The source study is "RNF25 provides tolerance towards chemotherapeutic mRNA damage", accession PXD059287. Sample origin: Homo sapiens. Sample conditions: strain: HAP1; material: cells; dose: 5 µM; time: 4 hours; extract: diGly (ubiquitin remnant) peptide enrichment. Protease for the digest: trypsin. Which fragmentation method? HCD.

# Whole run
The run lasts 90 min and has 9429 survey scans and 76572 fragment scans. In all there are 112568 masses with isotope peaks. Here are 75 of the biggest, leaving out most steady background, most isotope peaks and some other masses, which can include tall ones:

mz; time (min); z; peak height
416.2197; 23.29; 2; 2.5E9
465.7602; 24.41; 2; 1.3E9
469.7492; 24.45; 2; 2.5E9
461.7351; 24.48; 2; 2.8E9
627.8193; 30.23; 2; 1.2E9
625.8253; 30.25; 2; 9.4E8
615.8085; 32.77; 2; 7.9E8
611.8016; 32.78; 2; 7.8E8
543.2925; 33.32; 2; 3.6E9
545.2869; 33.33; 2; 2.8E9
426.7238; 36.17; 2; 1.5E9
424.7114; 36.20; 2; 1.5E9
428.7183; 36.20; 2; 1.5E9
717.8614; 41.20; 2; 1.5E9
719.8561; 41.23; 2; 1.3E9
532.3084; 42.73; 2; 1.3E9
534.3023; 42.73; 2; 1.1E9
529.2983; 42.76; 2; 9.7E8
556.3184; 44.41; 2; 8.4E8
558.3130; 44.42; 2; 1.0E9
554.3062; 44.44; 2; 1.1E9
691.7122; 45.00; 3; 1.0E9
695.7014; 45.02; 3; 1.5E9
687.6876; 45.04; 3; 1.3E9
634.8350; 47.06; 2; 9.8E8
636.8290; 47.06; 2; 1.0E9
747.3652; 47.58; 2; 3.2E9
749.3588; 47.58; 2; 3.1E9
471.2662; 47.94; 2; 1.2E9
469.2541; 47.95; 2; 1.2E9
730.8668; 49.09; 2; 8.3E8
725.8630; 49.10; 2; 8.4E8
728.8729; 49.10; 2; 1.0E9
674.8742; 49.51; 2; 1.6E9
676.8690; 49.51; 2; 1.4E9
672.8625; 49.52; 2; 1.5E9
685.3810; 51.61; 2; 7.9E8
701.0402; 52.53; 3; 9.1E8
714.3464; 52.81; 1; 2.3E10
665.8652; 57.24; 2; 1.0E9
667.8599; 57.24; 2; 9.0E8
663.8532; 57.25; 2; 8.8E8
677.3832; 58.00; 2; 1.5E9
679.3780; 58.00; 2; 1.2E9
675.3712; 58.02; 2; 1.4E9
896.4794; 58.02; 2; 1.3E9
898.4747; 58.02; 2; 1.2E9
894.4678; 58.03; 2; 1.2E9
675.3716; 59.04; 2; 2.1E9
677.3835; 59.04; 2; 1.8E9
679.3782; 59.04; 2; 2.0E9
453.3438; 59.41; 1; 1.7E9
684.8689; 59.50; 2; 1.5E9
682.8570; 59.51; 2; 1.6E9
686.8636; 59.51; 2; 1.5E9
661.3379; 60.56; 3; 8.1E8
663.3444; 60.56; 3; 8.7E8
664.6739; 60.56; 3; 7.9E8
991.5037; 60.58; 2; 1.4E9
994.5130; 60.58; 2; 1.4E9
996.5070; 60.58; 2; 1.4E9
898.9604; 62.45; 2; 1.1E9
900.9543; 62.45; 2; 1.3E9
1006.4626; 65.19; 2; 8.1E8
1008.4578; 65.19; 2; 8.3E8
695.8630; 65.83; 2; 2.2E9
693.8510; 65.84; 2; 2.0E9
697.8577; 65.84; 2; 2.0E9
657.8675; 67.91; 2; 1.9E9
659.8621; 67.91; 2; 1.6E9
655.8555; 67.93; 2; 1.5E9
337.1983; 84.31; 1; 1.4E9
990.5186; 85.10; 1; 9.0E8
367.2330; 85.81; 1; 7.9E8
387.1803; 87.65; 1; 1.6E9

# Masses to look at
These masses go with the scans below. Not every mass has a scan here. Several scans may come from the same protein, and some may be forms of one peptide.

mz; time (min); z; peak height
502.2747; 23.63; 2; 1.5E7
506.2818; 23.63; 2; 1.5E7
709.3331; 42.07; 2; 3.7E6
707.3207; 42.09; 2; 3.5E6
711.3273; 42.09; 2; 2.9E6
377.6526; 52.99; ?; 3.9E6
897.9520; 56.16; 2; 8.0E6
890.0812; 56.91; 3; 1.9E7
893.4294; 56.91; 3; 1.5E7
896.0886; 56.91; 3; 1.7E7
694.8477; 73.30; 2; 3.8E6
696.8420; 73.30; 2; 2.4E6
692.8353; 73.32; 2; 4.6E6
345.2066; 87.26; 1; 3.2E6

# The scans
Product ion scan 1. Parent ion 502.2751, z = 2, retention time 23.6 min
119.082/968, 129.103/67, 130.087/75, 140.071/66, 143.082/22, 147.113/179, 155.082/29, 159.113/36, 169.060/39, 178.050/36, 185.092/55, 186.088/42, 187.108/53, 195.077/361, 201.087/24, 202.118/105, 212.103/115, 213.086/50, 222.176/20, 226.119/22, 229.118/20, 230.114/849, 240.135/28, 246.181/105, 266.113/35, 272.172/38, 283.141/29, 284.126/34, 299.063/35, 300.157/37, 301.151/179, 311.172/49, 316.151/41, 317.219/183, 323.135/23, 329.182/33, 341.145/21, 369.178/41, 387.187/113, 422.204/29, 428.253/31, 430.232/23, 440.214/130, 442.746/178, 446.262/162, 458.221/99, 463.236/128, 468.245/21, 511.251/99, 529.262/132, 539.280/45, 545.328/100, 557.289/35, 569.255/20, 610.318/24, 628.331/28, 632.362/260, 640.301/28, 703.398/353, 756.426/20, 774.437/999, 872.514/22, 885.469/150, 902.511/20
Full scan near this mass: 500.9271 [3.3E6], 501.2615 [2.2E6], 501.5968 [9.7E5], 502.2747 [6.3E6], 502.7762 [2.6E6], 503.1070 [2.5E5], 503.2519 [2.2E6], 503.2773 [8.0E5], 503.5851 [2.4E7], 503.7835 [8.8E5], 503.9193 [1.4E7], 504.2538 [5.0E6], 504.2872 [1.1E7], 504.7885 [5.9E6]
Hits:
  TQAASVEAVK	99%
Source protein: DNA polymerase delta subunit 2 (POLD2, P49005)
Identified fragments:
774.437 → y8
230.114 → b2
703.398 → y7
632.362 → y6
317.219 → y3
301.151 → b3
147.113 → y1
442.746 → y9-18(2+)
446.262 → y4
885.469 → y9-17
212.103 → b2-18
387.187 → internal ASVE
202.118 → a2
246.181 → y2
545.328 → y5
130.087 → y1-17
129.103 → y1-18
187.108 → internal SV
213.086 → b2-17
316.151 → internal SVE
300.157 → internal VEA
159.113 → internal SV-28
284.126 → b3-17
329.182 → internal AASV
428.253 → y4-18
283.141 → b3-18
201.087 → internal EA
143.082 → internal AA
229.118 → internal VE
756.426 → y8-18

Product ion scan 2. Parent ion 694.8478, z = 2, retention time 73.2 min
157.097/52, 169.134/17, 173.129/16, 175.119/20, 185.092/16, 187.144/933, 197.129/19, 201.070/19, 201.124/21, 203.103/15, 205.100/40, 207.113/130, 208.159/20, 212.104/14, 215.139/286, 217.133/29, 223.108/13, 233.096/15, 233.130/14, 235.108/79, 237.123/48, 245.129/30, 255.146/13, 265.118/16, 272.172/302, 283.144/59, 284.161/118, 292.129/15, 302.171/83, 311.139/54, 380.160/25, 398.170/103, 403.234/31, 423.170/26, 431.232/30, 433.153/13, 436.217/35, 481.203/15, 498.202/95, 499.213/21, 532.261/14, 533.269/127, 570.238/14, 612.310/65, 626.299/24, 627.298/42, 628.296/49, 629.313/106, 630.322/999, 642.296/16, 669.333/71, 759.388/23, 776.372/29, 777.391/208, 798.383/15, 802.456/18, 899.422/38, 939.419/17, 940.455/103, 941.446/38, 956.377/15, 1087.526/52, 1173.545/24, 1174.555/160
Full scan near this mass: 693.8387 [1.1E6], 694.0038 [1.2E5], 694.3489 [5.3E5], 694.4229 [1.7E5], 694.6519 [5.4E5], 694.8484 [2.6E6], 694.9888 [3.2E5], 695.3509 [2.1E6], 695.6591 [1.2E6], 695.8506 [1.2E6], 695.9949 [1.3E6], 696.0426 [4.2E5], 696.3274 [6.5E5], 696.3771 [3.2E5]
Hits:
  TLSFYFPPC[+125.0477]GK[+4.0251]	90%
Source protein: ATP-binding cassette sub-family F member 2 (ABCF2, Q9UG63)
Identified fragments:
630.322 → y5
187.144 → a2
215.139 → b2
777.391 → y6
1174.555 → y9
207.113 → internal SF-28
533.269 → y4
284.161 → b3-18
940.455 → y7
398.170 → internal SFY
302.171 → b3
235.108 → internal SF
283.144 → internal FY-28
311.139 → internal FY
1087.526 → y8
436.217 → y3
245.129 → internal FP
431.232 → b4-18
217.133 → internal FP-28
423.170 → internal PPC[+125.0477]
380.160 → internal SFY-18
201.124 → internal LS
208.159 → y2
197.129 → b2-18
173.129 → internal LS-28
570.238 → internal FPPC[+125.0477]

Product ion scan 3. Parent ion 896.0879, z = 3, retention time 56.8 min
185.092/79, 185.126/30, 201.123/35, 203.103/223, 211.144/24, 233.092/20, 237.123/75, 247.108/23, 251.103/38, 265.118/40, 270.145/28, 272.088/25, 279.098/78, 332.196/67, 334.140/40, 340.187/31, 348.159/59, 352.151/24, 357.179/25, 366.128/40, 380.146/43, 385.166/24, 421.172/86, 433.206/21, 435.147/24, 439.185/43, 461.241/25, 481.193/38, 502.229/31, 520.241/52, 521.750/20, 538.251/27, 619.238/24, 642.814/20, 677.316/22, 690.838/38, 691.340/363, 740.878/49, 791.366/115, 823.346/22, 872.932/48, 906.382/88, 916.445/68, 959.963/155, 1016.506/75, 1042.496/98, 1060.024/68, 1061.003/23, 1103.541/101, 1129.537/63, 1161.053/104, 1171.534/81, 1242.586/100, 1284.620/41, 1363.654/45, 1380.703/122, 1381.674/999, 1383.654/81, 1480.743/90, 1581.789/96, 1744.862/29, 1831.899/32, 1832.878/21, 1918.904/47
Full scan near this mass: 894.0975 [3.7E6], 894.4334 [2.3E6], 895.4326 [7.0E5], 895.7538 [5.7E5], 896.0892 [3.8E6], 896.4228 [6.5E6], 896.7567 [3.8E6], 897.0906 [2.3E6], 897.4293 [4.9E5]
Hits:
  TTYDSSLSSYTVPLEK(+8)DNSEEFR(+10)	99%
Source protein: Ataxin-2-like protein (ATXN2L, Q8WWM7)
Identified fragments:
1381.674 → y11
691.340 → y11(2+)
203.103 → b2
959.963 → y16(2+)
791.366 → y6
1161.053 → y20(2+)
1103.541 → y19(2+)
1242.586 → y21(2+)
1042.496 → y8
1581.789 → y13
1480.743 → y12
906.382 → y7
1171.534 → y9
185.092 → b2-18
279.098 → internal YD
237.123 → internal TY-28
1016.506 → y17(2+)
916.445 → y15(2+)
1060.024 → y18(2+)
332.196 → y2
348.159 → b3-18
740.878 → y12(2+)
872.932 → y14(2+)
1918.904 → y16
1363.654 → y11-18
439.185 → internal SSYT
380.146 → internal TYD
1284.620 → y10
366.128 → internal YDS
334.140 → internal SYT-18
265.118 → internal TY
481.193 → b4
251.103 → internal SY
201.123 → internal SL
1831.899 → y15
340.187 → internal PLE
185.126 → y1
1744.862 → y14
461.241 → y3
352.151 → internal SYT
211.144 → internal PL
247.108 → internal TY-18
677.316 → y5
521.750 → y8(2+)
233.092 → internal SY-18
642.814 → y10(2+)

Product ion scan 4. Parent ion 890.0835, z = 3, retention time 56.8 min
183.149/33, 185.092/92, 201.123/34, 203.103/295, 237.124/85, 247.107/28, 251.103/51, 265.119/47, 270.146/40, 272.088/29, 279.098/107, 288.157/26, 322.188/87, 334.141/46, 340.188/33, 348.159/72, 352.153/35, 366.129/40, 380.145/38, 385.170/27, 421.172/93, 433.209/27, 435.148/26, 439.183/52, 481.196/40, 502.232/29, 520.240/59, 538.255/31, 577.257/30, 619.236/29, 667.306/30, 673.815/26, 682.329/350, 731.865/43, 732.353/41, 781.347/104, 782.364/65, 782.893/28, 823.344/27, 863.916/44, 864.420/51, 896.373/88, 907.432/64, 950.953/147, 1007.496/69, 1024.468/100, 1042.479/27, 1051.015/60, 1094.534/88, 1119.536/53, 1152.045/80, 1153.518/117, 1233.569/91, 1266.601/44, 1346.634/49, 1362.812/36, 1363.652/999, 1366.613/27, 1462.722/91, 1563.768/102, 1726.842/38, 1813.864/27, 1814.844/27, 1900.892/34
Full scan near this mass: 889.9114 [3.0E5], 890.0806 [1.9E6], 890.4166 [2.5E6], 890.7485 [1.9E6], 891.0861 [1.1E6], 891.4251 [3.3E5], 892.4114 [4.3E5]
Against scan 3, the neutral mass is about 18.01 Da lighter. Shared peaks include scan 3's b2 and b4. Moved by the same mass, divided by the ion's charge: scan 3's y8 to 1024.468, y9 to 1153.518, y10 to 1266.601, y11 to 1363.652, y11(2+) to 682.329.
Hits:
  TTYDSSLSSYTVPLEKDNSEEFR	99%
Source protein: Ataxin-2-like protein (ATXN2L, Q8WWM7)
Identified fragments:
1363.652 → y11
682.329 → y11(2+)
203.103 → b2
950.953 → y16(2+)
1153.518 → y9
279.098 → internal YD
781.347 → y6
1563.768 → y13
1024.468 → y8
185.092 → b2-18
1462.722 → y12
1233.569 → y21(2+)
896.373 → y7
1094.534 → y19(2+)
322.188 → y2
237.124 → internal TY-28
1152.045 → y20(2+)
348.159 → b3-18
1007.496 → y17(2+)
907.432 → y15(2+)
1051.015 → y18(2+)
439.183 → internal SSYT
864.420 → y14(2+) isotope
251.103 → internal SY
1346.634 → y11-17
265.119 → internal TY
334.141 → internal SYT-18
1266.601 → y10
863.916 → y14(2+)
731.865 → y12(2+)
270.146 → internal SSL-18
366.129 → internal YDS
481.196 → b4
380.145 → internal TYD
1726.842 → y14
352.153 → internal SYT
1900.892 → y16
201.123 → internal SL
340.188 → internal PLE
667.306 → y5
577.257 → y9(2+)
247.107 → internal TY-18
1813.864 → y15
673.815 → y11-17(2+)
288.157 → internal SSL

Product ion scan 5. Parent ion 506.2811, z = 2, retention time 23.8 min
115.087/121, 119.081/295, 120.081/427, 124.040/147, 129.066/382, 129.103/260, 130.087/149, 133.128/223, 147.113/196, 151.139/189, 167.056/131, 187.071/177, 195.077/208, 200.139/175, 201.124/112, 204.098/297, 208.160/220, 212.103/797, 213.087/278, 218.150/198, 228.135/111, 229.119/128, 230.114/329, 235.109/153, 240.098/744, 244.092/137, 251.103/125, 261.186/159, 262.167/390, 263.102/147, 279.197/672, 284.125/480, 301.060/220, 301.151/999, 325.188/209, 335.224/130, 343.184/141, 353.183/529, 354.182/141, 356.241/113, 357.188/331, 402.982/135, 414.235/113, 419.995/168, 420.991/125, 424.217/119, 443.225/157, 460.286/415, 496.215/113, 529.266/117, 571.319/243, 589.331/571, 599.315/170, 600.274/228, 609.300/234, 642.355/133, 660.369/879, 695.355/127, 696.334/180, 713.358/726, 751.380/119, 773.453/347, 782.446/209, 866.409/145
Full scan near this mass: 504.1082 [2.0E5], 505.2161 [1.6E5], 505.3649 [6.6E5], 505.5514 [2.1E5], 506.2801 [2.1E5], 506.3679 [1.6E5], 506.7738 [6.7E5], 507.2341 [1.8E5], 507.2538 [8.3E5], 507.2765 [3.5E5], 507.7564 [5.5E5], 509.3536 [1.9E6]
Hits: no reliable match

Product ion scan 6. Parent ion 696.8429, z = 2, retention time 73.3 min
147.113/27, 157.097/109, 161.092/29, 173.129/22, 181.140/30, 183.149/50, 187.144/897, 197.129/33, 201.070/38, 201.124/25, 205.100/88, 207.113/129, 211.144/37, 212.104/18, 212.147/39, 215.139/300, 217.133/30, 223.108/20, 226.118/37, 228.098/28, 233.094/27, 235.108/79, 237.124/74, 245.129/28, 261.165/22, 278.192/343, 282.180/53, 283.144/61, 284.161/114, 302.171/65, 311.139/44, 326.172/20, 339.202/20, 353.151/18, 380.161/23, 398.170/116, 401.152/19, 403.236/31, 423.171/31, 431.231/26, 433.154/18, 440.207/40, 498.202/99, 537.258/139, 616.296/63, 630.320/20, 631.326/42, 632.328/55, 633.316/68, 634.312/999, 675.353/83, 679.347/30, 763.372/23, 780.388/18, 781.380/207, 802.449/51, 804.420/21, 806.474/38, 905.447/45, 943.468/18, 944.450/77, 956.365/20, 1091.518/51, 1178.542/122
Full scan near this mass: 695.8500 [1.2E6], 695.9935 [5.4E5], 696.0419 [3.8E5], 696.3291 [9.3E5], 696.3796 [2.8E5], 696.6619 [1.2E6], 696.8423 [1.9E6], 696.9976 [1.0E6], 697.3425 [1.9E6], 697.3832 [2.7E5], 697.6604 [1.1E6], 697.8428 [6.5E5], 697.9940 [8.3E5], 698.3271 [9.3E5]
Compared with scan 2, this peptide measures about 3.99 Da heavier. Shared peaks include that scan's b2 and b3. Moved by the same mass: scan 2's y2 to 212.147, y3 to 440.207, y4 to 537.258, y5 to 634.312, y6 to 781.380.
Hits:
  TLSFYFPPC[+125.0477]GK[+8.0142]	90%
Source protein: ATP-binding cassette sub-family F member 2 (ABCF2, Q9UG63)
Identified fragments:
634.312 → y5
187.144 → a2
215.139 → b2
781.380 → y6
537.258 → y4
207.113 → internal SF-28
1178.542 → y9
398.170 → internal SFY
284.161 → b3-18
235.108 → internal SF
944.450 → y7
302.171 → b3
283.144 → internal FY-28
1091.518 → y8
311.139 → internal FY
440.207 → y3
212.147 → y2
197.129 → b2-18
423.171 → internal PPC[+125.0477]
217.133 → internal FP-28
245.129 → internal FP
431.231 → b4-18
201.124 → internal LS
380.161 → internal SFY-18
173.129 → internal LS-28

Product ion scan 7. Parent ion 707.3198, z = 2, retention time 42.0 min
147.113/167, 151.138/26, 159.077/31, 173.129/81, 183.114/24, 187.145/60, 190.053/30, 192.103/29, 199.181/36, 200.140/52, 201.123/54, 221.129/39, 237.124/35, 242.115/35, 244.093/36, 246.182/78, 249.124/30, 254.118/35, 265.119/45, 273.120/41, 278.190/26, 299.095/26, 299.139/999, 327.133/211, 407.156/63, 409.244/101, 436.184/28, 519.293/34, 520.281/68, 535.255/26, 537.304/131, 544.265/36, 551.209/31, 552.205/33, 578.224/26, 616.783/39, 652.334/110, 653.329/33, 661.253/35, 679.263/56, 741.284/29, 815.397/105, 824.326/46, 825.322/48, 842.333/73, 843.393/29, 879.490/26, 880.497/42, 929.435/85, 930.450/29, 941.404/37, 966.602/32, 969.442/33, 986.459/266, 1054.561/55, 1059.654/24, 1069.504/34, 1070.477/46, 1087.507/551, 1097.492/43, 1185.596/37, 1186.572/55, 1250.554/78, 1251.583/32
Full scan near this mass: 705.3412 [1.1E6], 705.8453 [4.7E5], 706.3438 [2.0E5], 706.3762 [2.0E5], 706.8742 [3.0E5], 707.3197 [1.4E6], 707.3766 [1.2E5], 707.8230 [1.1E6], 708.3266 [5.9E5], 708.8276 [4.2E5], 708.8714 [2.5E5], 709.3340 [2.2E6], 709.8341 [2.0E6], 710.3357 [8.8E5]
Hits:
  YYTGNYDQYVK	99%
Source protein: ATP-binding cassette sub-family F member 2 (ABCF2, Q9UG63)
Identified fragments:
299.139 → a2
1087.507 → y9
986.459 → y8
327.133 → b2
147.113 → y1
537.304 → y4
652.334 → y5
815.397 → y6
409.244 → y3
929.435 → y7
246.182 → y2
1250.554 → y10
520.281 → y4-17
407.156 → internal YDQ
1070.477 → y9-17
265.119 → internal YT
273.120 → internal TGN
616.783 → y10-18(2+)
244.093 → internal DQ
544.265 → y9(2+)
237.124 → internal YT-28
1069.504 → y9-18
519.293 → y4-18
969.442 → y8-17
159.077 → internal TG
436.184 → internal YTGN
535.255 → y9-18(2+)

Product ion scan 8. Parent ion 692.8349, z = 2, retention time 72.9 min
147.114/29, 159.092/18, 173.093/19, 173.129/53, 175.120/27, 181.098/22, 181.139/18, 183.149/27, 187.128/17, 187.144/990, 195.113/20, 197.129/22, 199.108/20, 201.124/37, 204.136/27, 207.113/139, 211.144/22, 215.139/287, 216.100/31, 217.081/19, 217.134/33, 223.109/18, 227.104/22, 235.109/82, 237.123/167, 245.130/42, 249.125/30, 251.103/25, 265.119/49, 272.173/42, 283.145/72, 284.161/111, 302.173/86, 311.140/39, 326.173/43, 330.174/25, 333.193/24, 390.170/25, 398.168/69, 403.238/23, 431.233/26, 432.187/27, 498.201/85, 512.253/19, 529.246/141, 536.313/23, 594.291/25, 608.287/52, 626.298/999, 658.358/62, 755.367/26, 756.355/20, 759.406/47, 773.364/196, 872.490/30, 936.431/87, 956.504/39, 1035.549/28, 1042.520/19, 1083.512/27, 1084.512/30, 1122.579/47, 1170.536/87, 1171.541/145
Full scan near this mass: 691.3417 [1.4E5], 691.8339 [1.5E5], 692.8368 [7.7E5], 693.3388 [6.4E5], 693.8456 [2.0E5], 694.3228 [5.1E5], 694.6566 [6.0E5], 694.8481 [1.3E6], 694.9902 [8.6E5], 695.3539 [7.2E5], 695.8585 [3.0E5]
Relative to scan 2, this peptide measures about 4.03 Da lighter. Shared peaks include that scan's b2 and b3. Moved by the same mass: scan 2's y2 to 204.136, y3 to 432.187, y4 to 529.246, y5 to 626.298, y6 to 773.364.
Hits:
  TLSFYFPPC[+125.0477]GK	90%
Source protein: ATP-binding cassette sub-family F member 2 (ABCF2, Q9UG63)
Identified fragments:
626.298 → y5
187.144 → a2
215.139 → b2
773.364 → y6
529.246 → y4
207.113 → internal SF-28
284.161 → b3-18
936.431 → y7
1170.536 → y9
302.173 → b3
235.109 → internal SF
283.145 → internal FY-28
173.129 → internal LS-28
245.130 → internal FP
311.140 → internal FY
201.124 → internal LS
217.134 → internal FP-28
1084.512 → y8 isotope
147.114 → y1
432.187 → y3
204.136 → y2
1083.512 → y8
431.233 → b4-18
594.291 → b5-18
197.129 → b2-18
195.113 → internal PP

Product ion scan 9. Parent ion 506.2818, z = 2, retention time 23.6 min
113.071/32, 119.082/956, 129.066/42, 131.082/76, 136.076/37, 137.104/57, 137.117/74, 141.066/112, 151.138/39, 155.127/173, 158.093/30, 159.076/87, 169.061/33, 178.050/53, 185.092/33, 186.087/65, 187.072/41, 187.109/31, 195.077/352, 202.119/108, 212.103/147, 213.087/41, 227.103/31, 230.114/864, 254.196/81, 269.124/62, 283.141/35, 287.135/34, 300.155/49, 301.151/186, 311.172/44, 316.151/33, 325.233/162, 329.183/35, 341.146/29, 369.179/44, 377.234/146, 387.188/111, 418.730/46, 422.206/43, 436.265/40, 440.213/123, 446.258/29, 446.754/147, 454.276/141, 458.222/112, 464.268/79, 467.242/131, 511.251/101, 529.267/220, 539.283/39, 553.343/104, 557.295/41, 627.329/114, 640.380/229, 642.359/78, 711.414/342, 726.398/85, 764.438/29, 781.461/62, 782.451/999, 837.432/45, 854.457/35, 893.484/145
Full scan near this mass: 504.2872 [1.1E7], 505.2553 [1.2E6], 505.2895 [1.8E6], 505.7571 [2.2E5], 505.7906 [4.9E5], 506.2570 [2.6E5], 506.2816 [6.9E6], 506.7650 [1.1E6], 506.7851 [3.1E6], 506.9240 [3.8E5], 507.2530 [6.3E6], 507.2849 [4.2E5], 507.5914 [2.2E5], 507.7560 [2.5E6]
Relative to scan 1, the neutral mass is about 8.01 Da heavier. Recurring here: that scan's b2 and b3. Shifted by that mass: scan 1's y1 to 155.127, y2 to 254.196, y3 to 325.233, y4 to 454.276, y5 to 553.343.
Hits:
  TQAASVEAVK(+8)	99%
Source protein: DNA polymerase delta subunit 2 (POLD2, P49005)
Identified fragments:
782.451 → y8
230.114 → b2
711.414 → y7
640.380 → y6
301.151 → b3
155.127 → y1
325.233 → y3
446.754 → y9-18(2+)
212.103 → b2-18
893.484 → y9-17
454.276 → y4
141.066 → internal AS-18
387.188 → internal ASVE
202.119 → a2
553.343 → y5
159.076 → internal AS
254.196 → y2
131.082 → internal AS-28
137.117 → y1-18
300.155 → internal VEA
213.087 → b2-17
436.265 → y4-18
283.141 → b3-18
329.183 → internal AASV
316.151 → internal SVE
187.109 → internal SV
764.438 → y8-18

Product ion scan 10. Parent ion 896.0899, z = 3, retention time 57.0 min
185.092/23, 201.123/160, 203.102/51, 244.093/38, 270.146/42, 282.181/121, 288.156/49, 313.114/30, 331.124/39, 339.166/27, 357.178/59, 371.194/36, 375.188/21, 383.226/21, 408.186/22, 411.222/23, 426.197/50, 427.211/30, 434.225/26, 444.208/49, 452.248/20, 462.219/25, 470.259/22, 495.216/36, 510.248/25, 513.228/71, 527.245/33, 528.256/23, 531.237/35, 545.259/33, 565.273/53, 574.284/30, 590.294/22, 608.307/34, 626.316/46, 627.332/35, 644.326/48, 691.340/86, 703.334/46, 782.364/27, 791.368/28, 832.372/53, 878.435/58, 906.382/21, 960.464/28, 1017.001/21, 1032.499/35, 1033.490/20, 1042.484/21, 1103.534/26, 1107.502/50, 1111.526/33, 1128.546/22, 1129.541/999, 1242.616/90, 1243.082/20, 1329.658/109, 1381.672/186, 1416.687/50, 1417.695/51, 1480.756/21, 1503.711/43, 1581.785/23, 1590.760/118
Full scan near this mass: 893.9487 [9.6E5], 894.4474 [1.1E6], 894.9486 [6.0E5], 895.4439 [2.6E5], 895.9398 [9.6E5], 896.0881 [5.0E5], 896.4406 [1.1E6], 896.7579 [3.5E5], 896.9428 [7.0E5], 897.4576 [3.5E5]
Same precursor as scan 3 and at about the same time. Recurring here: scan 3's b2, y7, y8, y11, y11(2+), y13 and y19(2+).
Hits:
  TTYDSSLSSYTVPLEK(+8)DNSEEFR(+10)	90%
Source protein: Ataxin-2-like protein (ATXN2L, Q8WWM7)
Identified fragments:
1381.672 → y11
691.340 → y11(2+)
203.102 → b2
444.208 → y3-17
1103.534 → y19(2+)
1581.785 → y13
185.092 → b2-18
906.382 → y7
1042.484 → y8

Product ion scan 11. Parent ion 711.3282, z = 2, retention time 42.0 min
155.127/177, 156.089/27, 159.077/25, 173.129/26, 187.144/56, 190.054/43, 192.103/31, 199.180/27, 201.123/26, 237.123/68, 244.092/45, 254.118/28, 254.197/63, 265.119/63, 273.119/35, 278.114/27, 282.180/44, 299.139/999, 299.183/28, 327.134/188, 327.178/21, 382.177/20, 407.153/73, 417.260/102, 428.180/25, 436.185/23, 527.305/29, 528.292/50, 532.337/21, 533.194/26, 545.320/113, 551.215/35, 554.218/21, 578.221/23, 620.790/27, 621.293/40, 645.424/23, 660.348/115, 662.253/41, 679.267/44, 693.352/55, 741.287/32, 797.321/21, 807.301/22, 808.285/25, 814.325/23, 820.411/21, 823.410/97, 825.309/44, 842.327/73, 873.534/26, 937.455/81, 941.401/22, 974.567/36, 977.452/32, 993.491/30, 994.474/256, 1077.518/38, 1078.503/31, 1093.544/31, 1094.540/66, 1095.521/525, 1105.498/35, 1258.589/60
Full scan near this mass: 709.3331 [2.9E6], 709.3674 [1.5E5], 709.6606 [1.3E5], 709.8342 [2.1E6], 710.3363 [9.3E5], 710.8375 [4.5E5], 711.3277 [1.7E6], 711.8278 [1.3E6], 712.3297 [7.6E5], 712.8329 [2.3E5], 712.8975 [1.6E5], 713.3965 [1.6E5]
Compared with scan 7, the neutral mass is about 8.02 Da heavier. Recurring here: scan 7's b2. Moved by the same mass: scan 7's y1 to 155.127, y2 to 254.197, y3 to 417.260, y4 to 545.320, y5 to 660.348.
Hits:
  YYTGNYDQYVK(+8)	99%
Source protein: ATP-binding cassette sub-family F member 2 (ABCF2, Q9UG63)
Identified fragments:
299.139 → a2
1095.521 → y9
994.474 → y8
327.134 → b2
155.127 → y1
660.348 → y5
545.320 → y4
417.260 → y3
823.410 → y6
937.455 → y7
237.123 → internal YT-28
254.197 → y2
265.119 → internal YT
1258.589 → y10
528.292 → y4-17
244.092 → internal DQ
621.293 → y10-18(2+) isotope
1077.518 → y9-18
273.119 → internal TGN
977.452 → y8-17
1078.503 → y9-17
527.305 → y4-18
278.114 → internal NY
620.790 → y10-18(2+)
428.180 → b3
159.077 → internal TG
436.185 → internal YTGN

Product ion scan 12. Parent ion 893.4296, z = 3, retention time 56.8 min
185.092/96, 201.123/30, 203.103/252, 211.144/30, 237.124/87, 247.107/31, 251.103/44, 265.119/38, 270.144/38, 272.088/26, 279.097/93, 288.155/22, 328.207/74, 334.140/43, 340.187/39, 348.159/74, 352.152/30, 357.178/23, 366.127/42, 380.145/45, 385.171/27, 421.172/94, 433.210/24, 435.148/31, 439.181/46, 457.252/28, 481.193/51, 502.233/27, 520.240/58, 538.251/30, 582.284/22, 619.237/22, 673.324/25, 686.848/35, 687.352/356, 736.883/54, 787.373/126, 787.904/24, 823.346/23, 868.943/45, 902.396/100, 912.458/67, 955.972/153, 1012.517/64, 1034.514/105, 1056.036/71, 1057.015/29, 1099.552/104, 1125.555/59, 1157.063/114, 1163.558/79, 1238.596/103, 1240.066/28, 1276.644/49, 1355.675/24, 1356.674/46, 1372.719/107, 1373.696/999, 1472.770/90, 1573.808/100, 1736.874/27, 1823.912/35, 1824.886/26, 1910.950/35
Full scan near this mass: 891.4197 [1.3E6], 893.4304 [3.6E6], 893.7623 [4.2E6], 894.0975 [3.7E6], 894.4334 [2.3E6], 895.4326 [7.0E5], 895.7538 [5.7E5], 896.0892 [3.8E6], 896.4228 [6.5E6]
Relative to scan 4, this peptide measures about 10.04 Da heavier. The peaks in common include that scan's b2 and b4. Shifted by that mass, divided by the ion's charge: that scan's y8 to 1034.514, y9 to 1163.558, y9(2+) to 582.284, y10 to 1276.644, y11 to 1373.696.
Hits:
  TTYDSSLSSYTVPLEK(+4)DNSEEFR(+6)	99%
Source protein: Ataxin-2-like protein (ATXN2L, Q8WWM7)
Identified fragments:
1373.696 → y11
687.352 → y11(2+)
203.103 → b2
955.972 → y16(2+)
787.373 → y6
1157.063 → y20(2+)
1034.514 → y8
1099.552 → y19(2+)
1238.596 → y21(2+)
1573.808 → y13
902.396 → y7
185.092 → b2-18
279.097 → internal YD
1472.770 → y12
237.124 → internal TY-28
1163.558 → y9
348.159 → b3-18
328.207 → y2
1056.036 → y18(2+)
912.458 → y15(2+)
1012.517 → y17(2+)
736.883 → y12(2+)
481.193 → b4
1276.644 → y10
439.181 → internal SSYT
1356.674 → y11-17
868.943 → y14(2+)
380.145 → internal TYD
251.103 → internal SY
334.140 → internal SYT-18
366.127 → internal YDS
340.187 → internal PLE
270.144 → internal SSL-18
265.119 → internal TY
1910.950 → y16
1823.912 → y15
247.107 → internal TY-18
352.152 → internal SYT
211.144 → internal PL
201.123 → internal SL
457.252 → y3
1736.874 → y14
673.324 → y5
1355.675 → y11-18
582.284 → y9(2+)
288.155 → internal SSL

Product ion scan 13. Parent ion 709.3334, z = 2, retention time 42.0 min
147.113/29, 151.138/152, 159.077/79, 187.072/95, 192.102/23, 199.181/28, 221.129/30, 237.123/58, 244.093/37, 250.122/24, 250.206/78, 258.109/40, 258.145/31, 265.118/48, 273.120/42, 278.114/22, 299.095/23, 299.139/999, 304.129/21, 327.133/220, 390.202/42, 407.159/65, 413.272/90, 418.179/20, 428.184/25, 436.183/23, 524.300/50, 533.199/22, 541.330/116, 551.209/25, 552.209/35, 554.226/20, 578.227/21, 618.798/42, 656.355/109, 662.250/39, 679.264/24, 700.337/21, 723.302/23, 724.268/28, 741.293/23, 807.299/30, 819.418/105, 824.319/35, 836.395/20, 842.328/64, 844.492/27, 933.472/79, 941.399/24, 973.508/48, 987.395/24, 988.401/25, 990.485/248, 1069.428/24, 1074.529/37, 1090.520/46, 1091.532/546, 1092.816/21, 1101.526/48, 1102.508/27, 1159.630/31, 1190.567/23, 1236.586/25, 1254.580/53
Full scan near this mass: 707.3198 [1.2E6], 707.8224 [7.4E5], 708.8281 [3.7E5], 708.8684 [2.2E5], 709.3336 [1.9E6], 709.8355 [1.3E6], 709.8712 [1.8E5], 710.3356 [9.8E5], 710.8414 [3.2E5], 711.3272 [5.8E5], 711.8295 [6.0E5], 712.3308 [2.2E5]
Relative to scan 7, the neutral mass is about 4.03 Da heavier. Recurring here: scan 7's b2. Shifted by that mass: that scan's y1 to 151.138, y2 to 250.206, y3 to 413.272, y4 to 541.330, y5 to 656.355.
Hits:
  YYTGNYDQYVK(+4)	99%
Source protein: ATP-binding cassette sub-family F member 2 (ABCF2, Q9UG63)
Identified fragments:
299.139 → a2
1091.532 → y9
990.485 → y8
327.133 → b2
151.138 → y1
541.330 → y4
656.355 → y5
819.418 → y6
413.272 → y3
933.472 → y7
159.077 → internal TG
250.206 → y2
407.159 → internal YDQ
237.123 → internal YT-28
1254.580 → y10
524.300 → y4-17
265.118 → internal YT
273.120 → internal TGN
618.798 → y10-18(2+)
244.093 → internal DQ
988.401 → b8-18 isotope
1236.586 → y10-18
428.184 → b3
987.395 → b8-18
436.183 → internal YTGN
278.114 → internal NY
700.337 → precursor-18(2+)

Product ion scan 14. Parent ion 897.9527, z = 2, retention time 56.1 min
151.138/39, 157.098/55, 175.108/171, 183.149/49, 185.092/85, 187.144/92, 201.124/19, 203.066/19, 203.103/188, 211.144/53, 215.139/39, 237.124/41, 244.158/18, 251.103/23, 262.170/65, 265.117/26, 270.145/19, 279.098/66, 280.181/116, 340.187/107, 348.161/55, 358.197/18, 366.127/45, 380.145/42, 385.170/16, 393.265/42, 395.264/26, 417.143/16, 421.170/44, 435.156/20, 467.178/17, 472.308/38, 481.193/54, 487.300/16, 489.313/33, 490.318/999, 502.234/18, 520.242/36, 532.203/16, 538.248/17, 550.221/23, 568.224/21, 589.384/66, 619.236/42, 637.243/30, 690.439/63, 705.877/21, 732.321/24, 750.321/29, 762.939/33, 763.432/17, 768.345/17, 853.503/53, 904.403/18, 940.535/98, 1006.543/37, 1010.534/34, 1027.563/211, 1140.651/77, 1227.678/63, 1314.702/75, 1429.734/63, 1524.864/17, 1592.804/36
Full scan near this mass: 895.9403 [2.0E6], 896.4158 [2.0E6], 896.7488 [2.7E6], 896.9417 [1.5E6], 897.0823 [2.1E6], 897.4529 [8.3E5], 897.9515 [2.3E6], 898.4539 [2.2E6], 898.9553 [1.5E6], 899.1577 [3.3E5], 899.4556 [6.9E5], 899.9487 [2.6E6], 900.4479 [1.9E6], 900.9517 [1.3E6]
Against scan 4, this peptide measures about 873.34 Da lighter. The peaks in common include scan 4's b2 and b4. Shifted by that mass: that scan's y9 to 280.181 (y2 here), y10 to 393.265 (y3 here), y11 to 490.318 (y4 here), y12 to 589.384 (y5 here), y13 to 690.439 (y6 here).
Hits:
  TTYDSSLSSYTVPLEK(+4)	99%
Source protein: Ataxin-2-like protein (ATXN2L, Q8WWM7)
Identified fragments:
490.318 → y4
1027.563 → y9
203.103 → b2
175.108 → a2
280.181 → y2
340.187 → internal PLE
940.535 → y8
185.092 → b2-18
1140.651 → y10
1314.702 → y12
279.098 → internal YD
589.384 → y5
262.170 → y2-18
1429.734 → y13
1227.678 → y11
690.439 → y6
348.161 → b3-18
481.193 → b4
211.144 → internal PL
853.503 → y7
183.149 → internal PL-28
366.127 → internal YDS
393.265 → y3
380.145 → internal TYD
237.124 → internal TY-28
151.138 → y1
472.308 → y4-18
1592.804 → y14
1010.534 → y9-17
637.243 → b6-18
750.321 → b7-18
265.117 → internal TY
251.103 → internal SY
550.221 → b5-18
568.224 → b5
203.066 → internal DS
201.124 → internal SL
467.178 → internal TYDS
768.345 → b7

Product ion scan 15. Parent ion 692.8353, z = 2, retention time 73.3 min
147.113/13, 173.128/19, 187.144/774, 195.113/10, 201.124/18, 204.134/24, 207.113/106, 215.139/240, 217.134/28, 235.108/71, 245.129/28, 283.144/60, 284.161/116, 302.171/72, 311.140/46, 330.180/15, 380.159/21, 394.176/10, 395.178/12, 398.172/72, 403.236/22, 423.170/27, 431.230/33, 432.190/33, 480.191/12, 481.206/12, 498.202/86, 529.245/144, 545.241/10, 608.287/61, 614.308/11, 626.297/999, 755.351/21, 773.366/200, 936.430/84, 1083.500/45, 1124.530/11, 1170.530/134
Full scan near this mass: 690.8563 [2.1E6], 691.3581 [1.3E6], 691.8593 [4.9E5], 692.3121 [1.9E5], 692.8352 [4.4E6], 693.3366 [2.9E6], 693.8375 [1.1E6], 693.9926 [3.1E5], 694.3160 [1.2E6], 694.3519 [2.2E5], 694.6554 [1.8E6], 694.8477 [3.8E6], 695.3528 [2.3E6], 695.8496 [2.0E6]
The same precursor as scan 8 and at about the same time. The peaks in common include scan 8's y2, y3, y4, y5, y6, y7, y8 and y9.
Hits:
  TLSFYFPPC[+125.0477]GK	90%
Source protein: ATP-binding cassette sub-family F member 2 (ABCF2, Q9UG63)
Identified fragments:
626.297 → y5
187.144 → a2
215.139 → b2
773.366 → y6
529.245 → y4
1170.530 → y9
284.161 → b3-18
207.113 → internal SF-28
936.430 → y7
302.171 → b3
398.172 → internal SFY
235.108 → internal SF
283.144 → internal FY-28
311.140 → internal FY
1083.500 → y8
431.230 → b4-18
432.190 → y3
245.129 → internal FP
217.134 → internal FP-28
423.170 → internal PPC[+125.0477]
204.134 → y2
380.159 → internal SFY-18
173.128 → internal LS-28
201.124 → internal LS
147.113 → y1
480.191 → internal PPC[+125.0477]G
195.113 → internal PP
545.241 → internal SFYF

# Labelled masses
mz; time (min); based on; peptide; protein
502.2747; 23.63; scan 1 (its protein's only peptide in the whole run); TQAASVEAVK; POLD2 (rests on one peptide)
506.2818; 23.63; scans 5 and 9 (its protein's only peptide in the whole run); TQAASVEAVK(+8); POLD2 (rests on one peptide)
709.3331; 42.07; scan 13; YYTGNYDQYVK(+4); ABCF2
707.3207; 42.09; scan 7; YYTGNYDQYVK; ABCF2
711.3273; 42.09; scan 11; YYTGNYDQYVK(+8); ABCF2
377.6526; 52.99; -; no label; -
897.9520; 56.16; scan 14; TTYDSSLSSYTVPLEK(+4); ATXN2L
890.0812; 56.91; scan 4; TTYDSSLSSYTVPLEKDNSEEFR; ATXN2L
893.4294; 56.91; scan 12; TTYDSSLSSYTVPLEK(+4)DNSEEFR(+6); ATXN2L
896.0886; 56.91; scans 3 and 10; TTYDSSLSSYTVPLEK(+8)DNSEEFR(+10); ATXN2L
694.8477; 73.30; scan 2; TLSFYFPPC[+125.0477]GK[+4.0251]; ABCF2
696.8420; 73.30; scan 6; TLSFYFPPC[+125.0477]GK[+8.0142]; ABCF2
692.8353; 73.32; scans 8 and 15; TLSFYFPPC[+125.0477]GK; ABCF2
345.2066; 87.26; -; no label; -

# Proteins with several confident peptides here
- Scans 2, 6, 7, 8, 11, 13 and 15: 2 peptides of ATP-binding cassette sub-family F member 2 (ABCF2, Q9UG63). These scans cover residues 305-315 and 380-390 of its 623 residues.
- Scans 3, 4, 10, 12 and 14: 2 peptides of Ataxin-2-like protein (ATXN2L, Q8WWM7). These scans cover residues 268-290 of its 1075 residues.